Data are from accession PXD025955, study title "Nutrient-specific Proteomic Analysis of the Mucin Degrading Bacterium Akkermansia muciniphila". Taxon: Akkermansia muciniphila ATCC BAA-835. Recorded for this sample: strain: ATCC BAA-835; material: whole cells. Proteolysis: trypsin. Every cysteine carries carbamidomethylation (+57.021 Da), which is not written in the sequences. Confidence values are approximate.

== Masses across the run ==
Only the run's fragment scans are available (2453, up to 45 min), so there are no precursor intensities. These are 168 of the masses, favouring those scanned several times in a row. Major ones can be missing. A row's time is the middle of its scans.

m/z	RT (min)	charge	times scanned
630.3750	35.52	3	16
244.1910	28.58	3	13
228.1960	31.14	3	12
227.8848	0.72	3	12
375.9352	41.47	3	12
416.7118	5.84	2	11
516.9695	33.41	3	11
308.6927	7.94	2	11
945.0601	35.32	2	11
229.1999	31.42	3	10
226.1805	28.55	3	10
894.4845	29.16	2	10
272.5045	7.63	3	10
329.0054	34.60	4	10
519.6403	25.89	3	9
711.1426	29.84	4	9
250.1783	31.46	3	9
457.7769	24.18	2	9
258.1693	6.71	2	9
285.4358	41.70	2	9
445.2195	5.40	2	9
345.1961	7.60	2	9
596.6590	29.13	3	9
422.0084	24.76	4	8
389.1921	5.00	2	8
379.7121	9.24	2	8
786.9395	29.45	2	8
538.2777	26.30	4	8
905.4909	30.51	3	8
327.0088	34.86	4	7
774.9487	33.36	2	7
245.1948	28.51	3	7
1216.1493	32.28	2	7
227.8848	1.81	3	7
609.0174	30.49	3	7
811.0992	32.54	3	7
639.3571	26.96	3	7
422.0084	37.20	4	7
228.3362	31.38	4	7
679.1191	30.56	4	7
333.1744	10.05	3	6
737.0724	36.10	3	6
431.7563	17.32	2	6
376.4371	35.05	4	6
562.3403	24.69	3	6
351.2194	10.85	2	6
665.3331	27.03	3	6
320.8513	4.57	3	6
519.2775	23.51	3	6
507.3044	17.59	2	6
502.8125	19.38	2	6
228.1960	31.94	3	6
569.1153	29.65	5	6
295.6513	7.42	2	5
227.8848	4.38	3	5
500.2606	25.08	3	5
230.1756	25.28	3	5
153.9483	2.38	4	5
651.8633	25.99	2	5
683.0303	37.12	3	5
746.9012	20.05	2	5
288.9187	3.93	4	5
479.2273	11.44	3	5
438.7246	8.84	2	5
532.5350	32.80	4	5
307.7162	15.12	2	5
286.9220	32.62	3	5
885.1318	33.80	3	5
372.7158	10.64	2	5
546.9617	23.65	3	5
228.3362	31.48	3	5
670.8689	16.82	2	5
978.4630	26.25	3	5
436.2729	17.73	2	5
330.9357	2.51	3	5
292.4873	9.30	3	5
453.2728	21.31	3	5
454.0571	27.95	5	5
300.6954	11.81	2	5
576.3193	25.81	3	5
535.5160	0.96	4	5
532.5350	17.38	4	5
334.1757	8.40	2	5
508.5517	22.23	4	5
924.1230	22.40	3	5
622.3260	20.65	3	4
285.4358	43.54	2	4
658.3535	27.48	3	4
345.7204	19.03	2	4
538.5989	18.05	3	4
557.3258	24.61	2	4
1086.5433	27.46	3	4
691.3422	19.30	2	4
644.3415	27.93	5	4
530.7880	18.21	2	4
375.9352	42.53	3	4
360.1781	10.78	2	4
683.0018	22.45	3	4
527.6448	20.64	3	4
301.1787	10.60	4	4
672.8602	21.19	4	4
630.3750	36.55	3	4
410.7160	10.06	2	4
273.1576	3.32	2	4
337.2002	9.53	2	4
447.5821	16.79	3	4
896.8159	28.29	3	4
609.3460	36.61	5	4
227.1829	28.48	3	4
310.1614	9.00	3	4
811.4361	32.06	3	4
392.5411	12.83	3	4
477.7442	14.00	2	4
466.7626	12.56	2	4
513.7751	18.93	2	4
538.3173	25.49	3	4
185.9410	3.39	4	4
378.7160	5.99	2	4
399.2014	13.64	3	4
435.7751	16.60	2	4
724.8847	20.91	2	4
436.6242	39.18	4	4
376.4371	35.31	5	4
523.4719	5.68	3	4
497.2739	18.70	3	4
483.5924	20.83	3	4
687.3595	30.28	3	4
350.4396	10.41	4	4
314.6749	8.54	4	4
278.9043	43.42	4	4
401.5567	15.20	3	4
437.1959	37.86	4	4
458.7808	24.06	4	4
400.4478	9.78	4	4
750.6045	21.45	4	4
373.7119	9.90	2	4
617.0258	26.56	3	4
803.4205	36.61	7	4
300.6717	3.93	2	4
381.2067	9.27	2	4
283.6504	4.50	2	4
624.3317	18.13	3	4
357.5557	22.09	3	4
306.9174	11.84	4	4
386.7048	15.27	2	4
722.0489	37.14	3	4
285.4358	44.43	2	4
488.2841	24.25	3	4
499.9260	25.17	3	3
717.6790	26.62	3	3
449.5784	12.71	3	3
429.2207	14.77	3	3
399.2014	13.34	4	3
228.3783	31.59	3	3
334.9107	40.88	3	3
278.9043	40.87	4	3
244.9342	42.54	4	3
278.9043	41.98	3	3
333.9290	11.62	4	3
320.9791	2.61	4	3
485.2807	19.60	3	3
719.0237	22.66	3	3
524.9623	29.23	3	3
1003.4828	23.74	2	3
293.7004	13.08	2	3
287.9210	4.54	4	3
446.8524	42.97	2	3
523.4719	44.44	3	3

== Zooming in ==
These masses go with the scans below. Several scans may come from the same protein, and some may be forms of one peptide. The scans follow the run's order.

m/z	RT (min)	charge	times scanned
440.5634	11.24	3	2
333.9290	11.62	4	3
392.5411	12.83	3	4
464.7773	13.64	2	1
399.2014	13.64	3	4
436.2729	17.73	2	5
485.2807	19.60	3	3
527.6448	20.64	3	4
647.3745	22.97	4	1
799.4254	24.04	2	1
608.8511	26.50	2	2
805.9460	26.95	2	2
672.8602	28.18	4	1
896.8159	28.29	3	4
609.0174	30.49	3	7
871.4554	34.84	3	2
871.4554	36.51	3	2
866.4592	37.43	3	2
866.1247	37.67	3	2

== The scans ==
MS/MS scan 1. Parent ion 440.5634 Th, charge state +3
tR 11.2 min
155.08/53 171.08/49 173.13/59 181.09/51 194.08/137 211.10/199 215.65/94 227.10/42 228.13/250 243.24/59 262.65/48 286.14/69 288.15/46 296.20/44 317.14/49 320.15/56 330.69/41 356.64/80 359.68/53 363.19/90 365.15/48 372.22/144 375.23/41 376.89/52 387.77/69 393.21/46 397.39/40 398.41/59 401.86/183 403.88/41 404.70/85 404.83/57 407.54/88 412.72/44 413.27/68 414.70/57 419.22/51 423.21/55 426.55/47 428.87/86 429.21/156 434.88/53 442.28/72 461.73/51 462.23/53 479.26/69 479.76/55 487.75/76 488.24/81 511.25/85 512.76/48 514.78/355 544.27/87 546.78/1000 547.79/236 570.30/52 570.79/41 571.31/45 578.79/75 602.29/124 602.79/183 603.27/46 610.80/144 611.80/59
Peak labels:
* 215.65 = y3++ +VRR
* 330.69 = y5++ +TE
* 461.73 = y7++ +DM(ox)
* 511.25 = y8++ +V
* 546.78 = y9++ +A
* 610.80 = y10++ +Q
* 407.54 = y10+++
* 228.13 = b2 +VQ
* 479.26 = y8-CH4SO++
* 602.29 = y10-NH3++
* 211.10 = b2-NH3
* 286.14 = int AVD
* 462.23 = y7++ isotope
* 602.79 = y10-NH3++ isotope
What it could be:
* VQAVDM(ox)TEVRR, probability 0.98

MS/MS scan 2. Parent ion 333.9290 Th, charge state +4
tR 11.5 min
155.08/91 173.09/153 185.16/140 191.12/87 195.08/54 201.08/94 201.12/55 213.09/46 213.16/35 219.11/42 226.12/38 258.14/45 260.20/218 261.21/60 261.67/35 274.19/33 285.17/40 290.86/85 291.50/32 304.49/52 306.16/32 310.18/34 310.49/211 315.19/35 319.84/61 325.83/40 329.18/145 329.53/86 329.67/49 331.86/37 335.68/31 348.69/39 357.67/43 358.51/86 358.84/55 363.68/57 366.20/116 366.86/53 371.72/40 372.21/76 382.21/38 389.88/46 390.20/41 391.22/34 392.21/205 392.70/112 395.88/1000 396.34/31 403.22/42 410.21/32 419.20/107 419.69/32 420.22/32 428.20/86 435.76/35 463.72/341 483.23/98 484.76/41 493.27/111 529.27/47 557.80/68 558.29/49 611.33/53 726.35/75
Peak labels:
* 260.20 = y2 +LK
* 371.72 = y6++
* 435.76 = y7++ +K
* 493.27 = y8++ +D
* 557.80 = y9++ +E
* 395.88 = y10+++ +A
* 219.11 = b2 +FA
* 358.51 = b9+++
* 484.76 = y8-NH3++
* 191.12 = a2
* 329.67 = precursor-NH3++++
* 483.23 = int NRPD
What it could be:
* FAEDKNRPDLK, probability 0.99

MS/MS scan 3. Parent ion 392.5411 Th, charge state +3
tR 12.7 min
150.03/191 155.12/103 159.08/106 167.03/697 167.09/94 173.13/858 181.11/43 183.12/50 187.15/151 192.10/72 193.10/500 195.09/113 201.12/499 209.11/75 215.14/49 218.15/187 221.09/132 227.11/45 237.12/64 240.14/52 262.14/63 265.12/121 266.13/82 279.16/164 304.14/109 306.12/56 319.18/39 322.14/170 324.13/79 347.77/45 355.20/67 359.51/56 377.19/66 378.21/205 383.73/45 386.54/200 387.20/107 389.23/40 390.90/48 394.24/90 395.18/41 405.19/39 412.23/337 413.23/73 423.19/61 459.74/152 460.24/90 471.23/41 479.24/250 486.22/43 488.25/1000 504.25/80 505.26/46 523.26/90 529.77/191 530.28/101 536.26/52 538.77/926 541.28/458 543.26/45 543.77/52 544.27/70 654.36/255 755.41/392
Peak labels:
* 218.15 = y2 +AK
* 355.20 = y3 +H
* 412.23 = y4 +G
* 541.28 = y5 +E
* 654.36 = y6 +L
* 755.41 = y7 +T
* 378.21 = y7++
* 459.74 = y8++ +Y
* 488.25 = y9++ +G
* 538.77 = y10++ +T
* 201.12 = b2 +VT
* 523.26 = y5-H2O
* 262.14 = y5-H2O++
* 479.24 = y9-H2O++
* 529.77 = y10-H2O++
* 183.12 = b2-H2O
* 240.14 = b3-H2O
* 504.25 = b5-H2O
* 173.13 = a2
* 386.54 = precursor-H2O+++
* 159.08 = int TG
* 187.15 = int TL-CO
* 193.10 = int GY-CO
* 195.09 = int GH
* 209.11 = int HA
* 215.14 = int TL
* 221.09 = int GY
* 265.12 = int YT
* 266.13 = int GHA
* 322.14 = int TGY
* 324.13 = int EGH
* 423.19 = int TGYT
What it could be:
* VTGYTLEGHAK, probability 0.99

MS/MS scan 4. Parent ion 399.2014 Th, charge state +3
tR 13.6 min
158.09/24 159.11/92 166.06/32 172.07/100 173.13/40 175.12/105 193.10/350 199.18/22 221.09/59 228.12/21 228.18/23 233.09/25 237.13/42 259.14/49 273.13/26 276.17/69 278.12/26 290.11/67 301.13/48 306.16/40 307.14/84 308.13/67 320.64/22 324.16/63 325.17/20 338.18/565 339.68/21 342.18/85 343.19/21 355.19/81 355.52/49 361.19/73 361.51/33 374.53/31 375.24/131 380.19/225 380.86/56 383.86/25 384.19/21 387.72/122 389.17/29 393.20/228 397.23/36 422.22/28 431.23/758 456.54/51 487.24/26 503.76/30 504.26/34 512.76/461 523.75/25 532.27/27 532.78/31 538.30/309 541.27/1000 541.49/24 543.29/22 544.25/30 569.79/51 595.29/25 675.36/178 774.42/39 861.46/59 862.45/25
Peak labels:
* 175.12 = y1 +R
* 276.17 = y2 +T
* 375.24 = y3 +V
* 538.30 = y4 +Y
* 675.36 = y5 +H
* 338.18 = y5++
* 774.42 = y6 +V
* 387.72 = y6++
* 861.46 = y7 +S
* 431.23 = y7++
* 512.76 = y8++ +Y
* 342.18 = y8+++
* 541.27 = y9++ +G
* 569.79 = y10++ +G
* 380.19 = y10+++
* 172.07 = b3 +GGG
* 158.09 = y1-NH3
* 259.14 = y2-NH3
* 503.76 = y8-H2O++
* 532.27 = y9-H2O++
* 320.64 = b7-H2O++
* 393.20 = precursor-H2O+++
* 193.10 = int GY-CO
* 221.09 = int GY
* 237.13 = int VH
* 301.13 = int HY
* 306.16 = int SVH-H2O
* 324.16 = int SVH
* 504.26 = y8-H2O++ isotope
What it could be:
* GGGYSVHYVTR, probability 0.99

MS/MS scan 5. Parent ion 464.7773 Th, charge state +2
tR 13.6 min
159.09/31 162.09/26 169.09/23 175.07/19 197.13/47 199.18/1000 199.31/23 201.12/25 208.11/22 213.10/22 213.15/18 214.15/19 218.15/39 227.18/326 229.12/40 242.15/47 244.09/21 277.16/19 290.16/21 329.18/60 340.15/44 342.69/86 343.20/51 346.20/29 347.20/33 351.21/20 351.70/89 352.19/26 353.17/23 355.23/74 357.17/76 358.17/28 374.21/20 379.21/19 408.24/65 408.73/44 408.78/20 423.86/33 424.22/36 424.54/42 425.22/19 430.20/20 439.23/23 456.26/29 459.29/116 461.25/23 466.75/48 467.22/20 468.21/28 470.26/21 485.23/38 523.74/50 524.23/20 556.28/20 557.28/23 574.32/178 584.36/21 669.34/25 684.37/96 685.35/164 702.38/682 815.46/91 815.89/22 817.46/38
Peak labels:
* 218.15 = y2 +AK
* 346.20 = y3 +Q
* 459.29 = y4 +L
* 574.32 = y5 +D
* 702.38 = y6 +Q
* 351.70 = y6++
* 815.46 = y7 +I
* 408.24 = y7++
* 227.18 = b2 +II
* 355.23 = b3 +Q
* 470.26 = b4 +D
* 329.18 = y3-NH3
* 684.37 = y6-H2O
* 685.35 = y6-NH3
* 342.69 = y6-H2O++
* 199.18 = a2
* 456.26 = precursor-NH3++
* 229.12 = int DL
* 242.15 = int IQ
* 244.09 = int QD
* 357.17 = int IQD
What it could be:
* IIQDLQAK, probability 0.99

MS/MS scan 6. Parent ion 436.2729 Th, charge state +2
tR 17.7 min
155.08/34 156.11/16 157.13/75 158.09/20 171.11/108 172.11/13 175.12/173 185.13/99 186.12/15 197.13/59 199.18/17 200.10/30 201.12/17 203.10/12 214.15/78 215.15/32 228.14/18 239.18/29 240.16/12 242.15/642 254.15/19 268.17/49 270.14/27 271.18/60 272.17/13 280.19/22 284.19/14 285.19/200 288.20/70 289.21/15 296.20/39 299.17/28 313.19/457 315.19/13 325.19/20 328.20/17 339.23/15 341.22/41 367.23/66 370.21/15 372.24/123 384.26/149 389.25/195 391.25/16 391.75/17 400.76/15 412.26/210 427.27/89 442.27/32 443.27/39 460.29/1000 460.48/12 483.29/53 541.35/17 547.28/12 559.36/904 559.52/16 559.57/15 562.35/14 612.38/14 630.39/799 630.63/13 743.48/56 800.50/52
Peak labels:
* 175.12 = y1 +R
* 288.20 = y2 +L
* 389.25 = y3 +T
* 460.29 = y4 +A
* 559.36 = y5 +V
* 280.19 = y5++
* 630.39 = y6 +A
* 743.48 = y7 +L
* 372.24 = y7++
* 800.50 = y8 +G
* 242.15 = b3 +AGL
* 313.19 = b4 +A
* 412.26 = b5 +V
* 483.29 = b6 +A
* 158.09 = y1-NH3
* 271.18 = y2-NH3
* 442.27 = y4-H2O
* 443.27 = y4-NH3
* 541.35 = y5-H2O
* 612.38 = y6-H2O
* 391.75 = y8-H2O++
* 214.15 = a3
* 285.19 = a4
* 427.27 = precursor-H2O++
* 157.13 = int LA-CO
* 171.11 = int GL
* 185.13 = int LA
* 341.22 = int GLAV
What it could be:
* AGLAVATLR, probability 0.99

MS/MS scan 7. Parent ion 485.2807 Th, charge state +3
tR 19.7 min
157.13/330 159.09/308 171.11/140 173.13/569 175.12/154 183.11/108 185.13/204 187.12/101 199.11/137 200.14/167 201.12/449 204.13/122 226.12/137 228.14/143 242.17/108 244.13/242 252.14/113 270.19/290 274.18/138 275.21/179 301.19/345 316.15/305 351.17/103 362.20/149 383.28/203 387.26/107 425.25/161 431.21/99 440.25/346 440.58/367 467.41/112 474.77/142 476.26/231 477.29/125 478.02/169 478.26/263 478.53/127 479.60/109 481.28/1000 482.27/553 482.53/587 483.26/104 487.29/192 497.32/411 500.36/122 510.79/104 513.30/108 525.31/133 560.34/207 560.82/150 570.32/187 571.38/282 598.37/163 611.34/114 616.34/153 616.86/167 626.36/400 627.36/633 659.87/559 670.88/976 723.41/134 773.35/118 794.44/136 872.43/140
Peak labels:
* 204.13 = y2 +GK
* 301.19 = y3 +P
* 570.32 = y6 +PAT
* 513.30 = y10++
* 627.36 = y12++ +LD
* 670.88 = y13++ +S
* 201.12 = b2 +IS
* 228.14 = y5-H2O++
* 183.11 = b2-H2O
* 173.13 = a2
* 479.60 = precursor-NH3+++
* 316.15 = int SLD
What it could be:
* ISLDVLDKPATPGK, probability 0.90

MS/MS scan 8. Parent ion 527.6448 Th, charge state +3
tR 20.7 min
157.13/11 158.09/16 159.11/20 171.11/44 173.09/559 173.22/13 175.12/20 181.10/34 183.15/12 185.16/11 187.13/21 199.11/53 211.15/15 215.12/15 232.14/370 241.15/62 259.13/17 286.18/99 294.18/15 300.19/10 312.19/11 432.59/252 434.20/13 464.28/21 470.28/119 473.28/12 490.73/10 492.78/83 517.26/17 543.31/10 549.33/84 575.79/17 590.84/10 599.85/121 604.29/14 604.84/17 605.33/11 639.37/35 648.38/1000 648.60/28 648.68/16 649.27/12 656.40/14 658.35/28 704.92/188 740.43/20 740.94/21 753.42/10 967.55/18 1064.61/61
Peak labels:
* 175.12 = y1 +R
* 232.14 = y2 +G
* 658.35 = y6
* 464.28 = y8++ +IR
* 492.78 = y9++ +G
* 549.33 = y10++ +I
* 599.85 = y11++ +T
* 648.38 = y12++ +P
* 432.59 = y12+++
* 704.92 = y13++ +L
* 470.28 = y13+++
* 740.43 = y14++ +A
* 173.09 = b2 +TA
* 286.18 = b3 +L
* 158.09 = y1-NH3
* 590.84 = y11-H2O++
* 639.37 = y12-H2O++
* 171.11 = int IG
* 181.10 = int PT-H2O
* 183.15 = int LP-CO
* 199.11 = int PT
* 211.15 = int LP
* 294.18 = int LPT-H2O
* 312.19 = int LPT
* 740.94 = y14++ isotope
What it could be:
* TALPTIGIRPTIDGR, probability 0.99

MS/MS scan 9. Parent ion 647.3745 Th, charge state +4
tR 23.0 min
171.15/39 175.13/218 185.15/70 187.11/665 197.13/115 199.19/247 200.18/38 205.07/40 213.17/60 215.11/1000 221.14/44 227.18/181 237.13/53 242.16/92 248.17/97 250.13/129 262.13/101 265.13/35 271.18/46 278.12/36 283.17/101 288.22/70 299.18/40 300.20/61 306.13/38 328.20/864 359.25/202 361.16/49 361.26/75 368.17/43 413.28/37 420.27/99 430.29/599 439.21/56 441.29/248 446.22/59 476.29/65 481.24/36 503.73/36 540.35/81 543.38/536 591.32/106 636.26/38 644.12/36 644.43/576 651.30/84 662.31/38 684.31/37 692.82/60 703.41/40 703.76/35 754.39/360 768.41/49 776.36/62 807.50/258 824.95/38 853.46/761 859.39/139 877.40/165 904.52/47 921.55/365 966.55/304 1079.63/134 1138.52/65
Peak labels: no assignments
What it could be: none found

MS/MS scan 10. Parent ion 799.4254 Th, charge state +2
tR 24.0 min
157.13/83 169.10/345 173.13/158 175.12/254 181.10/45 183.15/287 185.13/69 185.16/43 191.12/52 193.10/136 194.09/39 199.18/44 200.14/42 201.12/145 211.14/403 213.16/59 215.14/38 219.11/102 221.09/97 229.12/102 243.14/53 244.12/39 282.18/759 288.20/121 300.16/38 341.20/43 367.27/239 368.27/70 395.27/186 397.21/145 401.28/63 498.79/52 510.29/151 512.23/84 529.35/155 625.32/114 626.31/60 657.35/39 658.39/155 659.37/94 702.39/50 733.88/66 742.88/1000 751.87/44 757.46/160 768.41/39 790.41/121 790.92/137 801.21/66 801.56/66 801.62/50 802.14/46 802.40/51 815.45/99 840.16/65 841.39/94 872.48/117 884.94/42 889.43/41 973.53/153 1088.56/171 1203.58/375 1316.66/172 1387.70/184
Peak labels:
* 175.12 = y1 +R
* 288.20 = y2 +I
* 401.28 = y3 +L
* 529.35 = y4 +Q
* 658.39 = y5 +E
* 757.46 = y6 +V
* 872.48 = y7 +D
* 973.53 = y8 +T
* 1088.56 = y9 +D
* 1203.58 = y10 +D
* 1316.66 = y11 +L
* 1387.70 = y12 +A
* 742.88 = y13++ +P
* 211.14 = b2 +LP
* 282.18 = b3 +A
* 395.27 = b4 +L
* 510.29 = b5 +D
* 625.32 = b6 +D
* 841.39 = b8 +TD
* 733.88 = y13-H2O++
* 183.15 = a2
* 367.27 = a4
* 790.41 = precursor-H2O++
* 790.92 = precursor-NH3++
* 157.13 = int AL-CO
* 169.10 = int PA
* 185.13 = int AL
* 201.12 = int LD-CO
* 229.12 = int LD
* 397.21 = int PALD
What it could be:
* LPALDDTDVEQLIR, probability 0.99

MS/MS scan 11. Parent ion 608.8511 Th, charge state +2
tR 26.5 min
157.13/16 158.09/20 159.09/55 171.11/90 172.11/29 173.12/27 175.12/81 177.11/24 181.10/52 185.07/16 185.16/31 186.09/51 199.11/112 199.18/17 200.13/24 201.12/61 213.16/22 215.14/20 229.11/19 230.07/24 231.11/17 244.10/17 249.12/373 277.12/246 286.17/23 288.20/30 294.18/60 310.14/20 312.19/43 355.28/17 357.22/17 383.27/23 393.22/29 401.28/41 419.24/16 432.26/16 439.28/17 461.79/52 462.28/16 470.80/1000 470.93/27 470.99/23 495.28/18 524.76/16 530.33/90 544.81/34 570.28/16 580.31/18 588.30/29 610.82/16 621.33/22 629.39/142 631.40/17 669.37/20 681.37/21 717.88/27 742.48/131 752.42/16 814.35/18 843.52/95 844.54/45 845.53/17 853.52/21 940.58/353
Peak labels:
* 175.12 = y1 +R
* 288.20 = y2 +L
* 401.28 = y3 +L
* 530.33 = y4 +E
* 629.39 = y5 +V
* 742.48 = y6 +L
* 843.52 = y7 +T
* 940.58 = y8 +P
* 470.80 = y8++
* 277.12 = b2 +FE
* 588.30 = b5 +PTL
* 158.09 = y1-NH3
* 461.79 = y8-H2O++
* 462.28 = y8-NH3++
* 570.28 = b5-H2O
* 669.37 = b6-H2O
* 249.12 = a2
* 171.11 = int PT-CO
* 181.10 = int PT-H2O
* 185.16 = int LV-CO
* 199.11 = int PT
* 213.16 = int LV
* 215.14 = int TL
What it could be:
* FEPTLVELLR, probability 0.99

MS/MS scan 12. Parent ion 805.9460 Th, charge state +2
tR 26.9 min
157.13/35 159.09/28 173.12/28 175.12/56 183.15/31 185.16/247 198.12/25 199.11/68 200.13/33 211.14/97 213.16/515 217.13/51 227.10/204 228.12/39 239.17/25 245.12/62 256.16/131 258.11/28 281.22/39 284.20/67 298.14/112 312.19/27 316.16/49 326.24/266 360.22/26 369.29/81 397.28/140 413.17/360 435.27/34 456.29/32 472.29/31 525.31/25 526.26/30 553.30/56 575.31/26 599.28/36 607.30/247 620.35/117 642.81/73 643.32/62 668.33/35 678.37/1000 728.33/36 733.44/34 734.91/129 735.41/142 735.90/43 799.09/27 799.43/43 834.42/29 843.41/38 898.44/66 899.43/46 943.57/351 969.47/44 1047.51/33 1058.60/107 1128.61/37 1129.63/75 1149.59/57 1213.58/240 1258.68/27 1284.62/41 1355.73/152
Peak labels:
* 175.12 = y1 +R
* 435.27 = y3 +FI
* 620.35 = y5 +AN
* 733.44 = y6 +I
* 943.57 = y8 +PL
* 472.29 = y8++
* 1058.60 = y9 +D
* 1129.63 = y10 +A
* 1258.68 = y11 +E
* 1355.73 = y12 +P
* 678.37 = y12++
* 734.91 = y13++ +L
* 256.16 = b3 +AAL
* 553.30 = b6 +PEA
* 668.33 = b7 +D
* 298.14 = int PEA
* 413.17 = int PEAD
* 735.41 = y13++ isotope
What it could be:
* AALPEADPLIANFIR, probability 0.90

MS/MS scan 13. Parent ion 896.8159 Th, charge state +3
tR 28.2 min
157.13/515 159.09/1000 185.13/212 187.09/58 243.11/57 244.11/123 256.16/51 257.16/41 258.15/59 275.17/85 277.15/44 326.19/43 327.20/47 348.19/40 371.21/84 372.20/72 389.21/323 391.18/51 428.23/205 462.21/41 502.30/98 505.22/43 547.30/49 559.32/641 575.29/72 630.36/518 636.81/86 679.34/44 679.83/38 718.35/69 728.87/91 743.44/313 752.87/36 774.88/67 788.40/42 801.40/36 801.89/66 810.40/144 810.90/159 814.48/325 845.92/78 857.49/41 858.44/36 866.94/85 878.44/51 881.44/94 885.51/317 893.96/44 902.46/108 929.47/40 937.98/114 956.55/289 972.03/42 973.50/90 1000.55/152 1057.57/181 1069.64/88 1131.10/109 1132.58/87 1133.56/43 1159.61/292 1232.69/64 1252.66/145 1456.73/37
Peak labels:
* 275.17 = y2 +QK
* 389.21 = y3 +N
* 502.30 = y4 +L
* 559.32 = y5 +G
* 630.36 = y6 +A
* 743.44 = y7 +L
* 814.48 = y8 +A
* 885.51 = y9 +A
* 956.55 = y10 +A
* 1069.64 = y11 +L
* 1232.69 = y12 +Y
* 972.03 = y19++
* 1000.55 = y20++ +G
* 1057.57 = y21++ +N
* 1131.10 = y22++ +F
* 1159.61 = y23++ +G
* 1252.66 = y24++ +W
* 185.13 = b2 +AI
* 371.21 = b3 +W
* 428.23 = b4 +G
* 575.29 = b5 +F
* 679.34 = b13++
* 1456.73 = b14 +V
* 728.87 = b14++
* 810.40 = b15++ +Y
* 866.94 = b16++ +L
* 902.46 = b17++ +A
* 937.98 = b18++ +A
* 973.50 = b19++ +A
* 257.16 = y2-H2O
* 258.15 = y2-NH3
* 801.40 = b15-H2O++
* 801.89 = b15-NH3++
* 858.44 = b16-NH3++
* 893.96 = b17-NH3++
* 929.47 = b18-NH3++
* 157.13 = a2
* 547.30 = a5
* 243.11 = int NQ
* 244.11 = int WG
* 277.15 = int YL
* 348.19 = int YLA
* 159.09 = imm. W
* 810.90 = b15++ isotope
What it could be:
* AIWGFNGTERPGAVYLAAALAGLNQK, probability 0.99

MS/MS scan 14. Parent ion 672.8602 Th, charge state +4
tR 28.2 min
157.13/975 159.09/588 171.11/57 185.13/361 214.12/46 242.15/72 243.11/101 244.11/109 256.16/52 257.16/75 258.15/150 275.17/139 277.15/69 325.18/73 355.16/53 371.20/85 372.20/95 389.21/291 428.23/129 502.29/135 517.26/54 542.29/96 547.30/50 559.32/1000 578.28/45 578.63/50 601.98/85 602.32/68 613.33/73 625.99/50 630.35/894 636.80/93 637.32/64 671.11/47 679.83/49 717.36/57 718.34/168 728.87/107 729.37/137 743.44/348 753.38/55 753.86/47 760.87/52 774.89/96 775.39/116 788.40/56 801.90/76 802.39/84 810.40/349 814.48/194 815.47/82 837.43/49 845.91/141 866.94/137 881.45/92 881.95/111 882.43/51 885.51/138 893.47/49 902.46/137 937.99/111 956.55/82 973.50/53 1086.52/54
The same neutral mass as scan 13, at another charge and at about the same time. Shared peaks include that scan's y3, y4, y5, y6, y7, y8, y9 and y10.
Peak labels:
* 275.17 = y2 +QK
* 389.21 = y3 +N
* 502.29 = y4 +L
* 559.32 = y5 +G
* 630.35 = y6 +A
* 743.44 = y7 +L
* 814.48 = y8 +A
* 885.51 = y9 +A
* 956.55 = y10 +A
* 185.13 = b2 +AI
* 371.20 = b3 +W
* 428.23 = b4 +G
* 728.87 = b14++
* 810.40 = b15++ +Y
* 866.94 = b16++ +L
* 902.46 = b17++ +A
* 937.99 = b18++ +A
* 973.50 = b19++ +A
* 257.16 = y2-H2O
* 258.15 = y2-NH3
* 542.29 = y5-NH3
* 613.33 = y6-NH3
* 801.90 = b15-NH3++
* 893.47 = b17-H2O++
* 157.13 = a2
* 171.11 = int AV
* 214.12 = int AAA
* 242.15 = int LAG
* 243.11 = int NQ
* 256.16 = int LAA
* 159.09 = imm. W
* 729.37 = b14++ isotope
* 802.39 = b15-NH3++ isotope
What it could be:
* AIWGFNGTERPGAVYLAAALAGLNQK, probability 0.99

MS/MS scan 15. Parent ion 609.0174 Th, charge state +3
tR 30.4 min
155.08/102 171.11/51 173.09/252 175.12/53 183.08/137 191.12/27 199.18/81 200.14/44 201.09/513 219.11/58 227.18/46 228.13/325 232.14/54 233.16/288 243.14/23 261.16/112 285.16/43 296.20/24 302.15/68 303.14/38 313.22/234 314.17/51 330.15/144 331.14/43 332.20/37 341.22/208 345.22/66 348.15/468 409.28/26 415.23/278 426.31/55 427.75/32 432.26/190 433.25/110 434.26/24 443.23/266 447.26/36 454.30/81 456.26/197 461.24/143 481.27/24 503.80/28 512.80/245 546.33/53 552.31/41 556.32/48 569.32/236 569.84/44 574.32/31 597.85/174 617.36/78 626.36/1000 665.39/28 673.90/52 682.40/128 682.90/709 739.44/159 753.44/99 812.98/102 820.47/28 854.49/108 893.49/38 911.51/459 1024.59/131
Peak labels:
* 175.12 = y1 +R
* 232.14 = y2 +G
* 345.22 = y3 +I
* 432.26 = y4 +S
* 569.32 = y5 +H
* 285.16 = y5++
* 682.40 = y6 +I
* 753.44 = y7 +A
* 854.49 = y8 +T
* 427.75 = y8++
* 911.51 = y9 +G
* 456.26 = y9++
* 1024.59 = y10 +I
* 512.80 = y10++
* 597.85 = y12++ +GL
* 626.36 = y13++ +G
* 682.90 = y14++ +L
* 739.44 = y15++ +I
* 812.98 = y16++ +F
* 201.09 = b2 +EA
* 348.15 = b3 +F
* 461.24 = b4 +I
* 574.32 = b5 +L
* 415.23 = y4-NH3
* 893.49 = y9-H2O
* 447.26 = y9-H2O++
* 503.80 = y10-H2O++
* 617.36 = y13-H2O++
* 673.90 = y14-H2O++
* 183.08 = b2-H2O
* 330.15 = b3-H2O
* 443.23 = b4-H2O
* 556.32 = b5-H2O
* 173.09 = a2
* 433.25 = a4
* 546.33 = a5
* 171.11 = int LG
* 191.12 = int AF-CO
* 199.18 = int IL-CO
* 219.11 = int AF
* 227.18 = int IL
* 228.13 = int LGG
* 233.16 = int FI-CO
* 261.16 = int FI
* 332.20 = int AFI
* 341.22 = int ILGG
What it could be:
* EAFILGGLIGTAIHSIGR, probability 0.99

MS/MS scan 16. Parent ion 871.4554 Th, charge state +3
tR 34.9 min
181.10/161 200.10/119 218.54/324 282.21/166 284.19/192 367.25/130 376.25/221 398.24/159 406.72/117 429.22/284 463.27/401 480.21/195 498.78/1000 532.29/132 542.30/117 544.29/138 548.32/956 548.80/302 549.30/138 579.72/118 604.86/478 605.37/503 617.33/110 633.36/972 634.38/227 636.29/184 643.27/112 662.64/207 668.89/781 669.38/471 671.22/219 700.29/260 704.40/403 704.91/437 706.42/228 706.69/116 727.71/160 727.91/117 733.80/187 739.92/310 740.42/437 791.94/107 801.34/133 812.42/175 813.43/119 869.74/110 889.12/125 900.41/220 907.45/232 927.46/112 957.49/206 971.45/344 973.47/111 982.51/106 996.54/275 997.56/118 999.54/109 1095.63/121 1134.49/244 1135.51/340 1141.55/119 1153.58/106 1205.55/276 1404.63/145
Peak labels:
* 480.21 = y4
* 643.27 = y5 +Y
* 700.29 = y6 +G
* 801.34 = y7 +T
* 900.41 = y8 +V
* 971.45 = y9 +A
* 1134.49 = y10 +Y
* 1205.55 = y11 +A
* 1404.63 = y14 +GAA
* 429.22 = b4
* 542.30 = b5 +I
* 812.42 = b9
* 996.54 = b11 +IA
* 1095.63 = b12 +V
* 636.29 = y6-CH4SO
* 1141.55 = y11-CH4SO
* 927.46 = y19-H2O++
* 181.10 = b2-CH4SO
What it could be:
* M(ox)PAIIAGAAIAVLGAAAYAVTGYM(ox)GEK, probability 0.95

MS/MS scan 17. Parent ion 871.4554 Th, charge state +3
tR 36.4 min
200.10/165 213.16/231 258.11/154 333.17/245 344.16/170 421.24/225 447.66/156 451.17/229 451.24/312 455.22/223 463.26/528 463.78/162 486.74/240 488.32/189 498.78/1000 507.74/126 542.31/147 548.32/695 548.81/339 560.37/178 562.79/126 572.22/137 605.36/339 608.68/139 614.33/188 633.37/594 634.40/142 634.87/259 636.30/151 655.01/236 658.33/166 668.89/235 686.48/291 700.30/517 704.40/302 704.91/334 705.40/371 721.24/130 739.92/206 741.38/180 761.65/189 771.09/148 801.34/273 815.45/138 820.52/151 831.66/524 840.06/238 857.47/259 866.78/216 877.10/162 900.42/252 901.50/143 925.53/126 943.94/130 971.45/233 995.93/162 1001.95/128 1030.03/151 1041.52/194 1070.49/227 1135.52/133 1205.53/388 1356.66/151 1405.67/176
The same precursor as scan 16, but 2 min later. Recurring here: scan 16's y6, y7, y8, y9 and y11.
Peak labels:
* 333.17 = y3 +GEK
* 700.30 = y6 +GYM(ox)
* 801.34 = y7 +T
* 900.42 = y8 +V
* 971.45 = y9 +A
* 1205.53 = y11 +AY
* 925.53 = b10
* 636.30 = y6-CH4SO
What it could be:
* M(ox)PAIIAGAAIAVLGAAAYAVTGYM(ox)GEK, probability 0.90

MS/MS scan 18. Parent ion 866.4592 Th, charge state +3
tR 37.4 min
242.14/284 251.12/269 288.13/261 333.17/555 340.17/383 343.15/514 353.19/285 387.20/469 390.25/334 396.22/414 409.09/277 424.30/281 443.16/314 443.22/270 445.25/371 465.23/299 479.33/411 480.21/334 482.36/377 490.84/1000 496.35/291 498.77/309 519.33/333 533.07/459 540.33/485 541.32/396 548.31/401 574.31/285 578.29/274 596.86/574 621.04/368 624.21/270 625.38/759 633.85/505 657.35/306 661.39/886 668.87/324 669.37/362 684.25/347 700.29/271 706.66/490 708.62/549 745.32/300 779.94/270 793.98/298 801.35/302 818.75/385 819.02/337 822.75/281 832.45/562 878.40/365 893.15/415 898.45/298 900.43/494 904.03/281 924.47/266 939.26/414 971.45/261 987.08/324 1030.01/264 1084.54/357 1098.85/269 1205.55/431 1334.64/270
Peak labels:
* 480.21 = y4
* 700.29 = y6 +GY
* 801.35 = y7 +T
* 900.43 = y8 +V
* 971.45 = y9 +A
* 1205.55 = y11 +AY
What it could be:
* MPAIIAGAAIAVLGAAAYAVTGYM(ox)GEK with an M+1 precursor, probability 0.60

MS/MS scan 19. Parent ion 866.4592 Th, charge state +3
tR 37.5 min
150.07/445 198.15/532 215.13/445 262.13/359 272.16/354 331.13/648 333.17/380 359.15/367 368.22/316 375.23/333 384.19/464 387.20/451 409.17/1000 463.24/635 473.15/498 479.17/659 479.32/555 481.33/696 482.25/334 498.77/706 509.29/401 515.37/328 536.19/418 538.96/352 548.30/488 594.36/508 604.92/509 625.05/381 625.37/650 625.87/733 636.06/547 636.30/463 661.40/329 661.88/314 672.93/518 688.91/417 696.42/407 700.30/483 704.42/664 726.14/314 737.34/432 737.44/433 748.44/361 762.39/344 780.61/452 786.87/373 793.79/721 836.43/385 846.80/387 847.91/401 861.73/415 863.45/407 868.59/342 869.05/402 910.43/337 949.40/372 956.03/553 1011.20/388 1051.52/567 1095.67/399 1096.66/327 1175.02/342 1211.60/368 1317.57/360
Peak labels: no assignments
What it could be: no reliable match

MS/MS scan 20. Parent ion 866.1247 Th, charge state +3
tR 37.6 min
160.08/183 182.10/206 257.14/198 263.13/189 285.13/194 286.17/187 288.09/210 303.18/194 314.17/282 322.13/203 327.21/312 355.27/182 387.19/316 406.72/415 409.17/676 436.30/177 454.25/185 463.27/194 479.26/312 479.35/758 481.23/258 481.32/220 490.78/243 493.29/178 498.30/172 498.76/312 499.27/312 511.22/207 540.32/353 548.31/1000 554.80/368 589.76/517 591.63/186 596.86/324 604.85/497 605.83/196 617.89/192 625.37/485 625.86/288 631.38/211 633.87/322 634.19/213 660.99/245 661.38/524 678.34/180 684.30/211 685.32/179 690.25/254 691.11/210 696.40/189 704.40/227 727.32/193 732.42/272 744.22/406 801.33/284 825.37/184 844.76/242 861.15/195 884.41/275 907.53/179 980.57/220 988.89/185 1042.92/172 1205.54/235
Compared with scan 16, this peptide measures about 15.99 Da lighter. Shared peaks include that scan's y7 and y11. Shifted by that mass: that scan's b11 to 980.57.
Peak labels:
* 801.33 = y7
* 1205.54 = y11
* 980.57 = b11
What it could be:
* MPAIIAGAAIAVLGAAAYAVTGYM(ox)GEK, probability 0.60

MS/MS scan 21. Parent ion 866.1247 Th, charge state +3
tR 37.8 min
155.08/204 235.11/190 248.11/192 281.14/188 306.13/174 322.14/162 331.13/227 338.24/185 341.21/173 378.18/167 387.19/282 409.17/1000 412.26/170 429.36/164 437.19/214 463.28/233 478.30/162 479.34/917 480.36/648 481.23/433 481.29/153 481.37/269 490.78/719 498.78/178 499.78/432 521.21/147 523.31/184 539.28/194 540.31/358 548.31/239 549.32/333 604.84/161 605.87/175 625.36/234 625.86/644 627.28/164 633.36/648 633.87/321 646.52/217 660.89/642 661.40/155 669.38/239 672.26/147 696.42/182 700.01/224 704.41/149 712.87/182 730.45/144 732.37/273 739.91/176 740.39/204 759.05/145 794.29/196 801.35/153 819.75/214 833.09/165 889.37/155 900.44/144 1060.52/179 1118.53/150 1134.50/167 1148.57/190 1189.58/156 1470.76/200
Peak labels:
* 322.14 = y5++
* 801.35 = y7 +TG
* 1134.50 = y10 +YAV
What it could be:
* MPAIIAGAAIAVLGAAAYAVTGYM(ox)GEK, probability 0.60

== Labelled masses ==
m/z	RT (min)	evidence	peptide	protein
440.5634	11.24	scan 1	VQAVDM(ox)TEVRR	fucI
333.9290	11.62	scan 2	FAEDKNRPDLK	fucI
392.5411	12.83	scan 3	VTGYTLEGHAK	fucI
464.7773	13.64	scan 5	IIQDLQAK	Cell division protein FtsA (B2UR42)
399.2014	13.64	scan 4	GGGYSVHYVTR	fucI
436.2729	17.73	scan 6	AGLAVATLR	fucI
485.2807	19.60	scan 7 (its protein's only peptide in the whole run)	ISLDVLDKPATPGK	fhs (rests on one peptide)
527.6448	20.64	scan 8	TALPTIGIRPTIDGR	fucI
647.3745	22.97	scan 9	unknown	-
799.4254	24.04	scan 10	LPALDDTDVEQLIR	Cell division protein FtsA (B2UR42)
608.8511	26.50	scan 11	FEPTLVELLR	TPR repeat-containing protein (B2UMN8)
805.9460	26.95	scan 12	AALPEADPLIANFIR	TPR repeat-containing protein (B2UMN8)
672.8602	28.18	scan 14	AIWGFNGTERPGAVYLAAALAGLNQK	fucI
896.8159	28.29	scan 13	AIWGFNGTERPGAVYLAAALAGLNQK	fucI
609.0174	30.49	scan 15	EAFILGGLIGTAIHSIGR	Cell division protein FtsA (B2UR42)
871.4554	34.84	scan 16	M(ox)PAIIAGAAIAVLGAAAYAVTGYM(ox)GEK	Cell division protein FtsA (B2UR42)
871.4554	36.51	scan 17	M(ox)PAIIAGAAIAVLGAAAYAVTGYM(ox)GEK	Cell division protein FtsA (B2UR42)
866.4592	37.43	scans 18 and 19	MPAIIAGAAIAVLGAAAYAVTGYM(ox)GEK with an M+1 precursor (uncertain)	Cell division protein FtsA (B2UR42), if the peptide is right
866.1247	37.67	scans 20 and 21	MPAIIAGAAIAVLGAAAYAVTGYM(ox)GEK (uncertain)	Cell division protein FtsA (B2UR42), if the peptide is right

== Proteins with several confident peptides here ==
- Scans 1, 2, 3, 4, 6, 8, 13 and 14: 7 peptides of L-fucose isomerase (fucI, B2UN39). These scans cover residues 3-17, 105-130, 164-172, 204-214, 239-249, 373-383 and 442-452 of its 592 residues.
- Scans 5, 10, 15, 16 and 17: 4 peptides of Cell division protein FtsA (Amuc_1101, B2UR42). These scans cover residues 70-83, 317-334, 356-382 and 528-535 of its 594 residues. Scans 18, 20 and 21 may belong here too.
- Scans 11 and 12: 2 peptides of TPR repeat-containing protein (Amuc_1776, B2UMN8). These scans cover residues 188-197 and 238-252 of its 804 residues.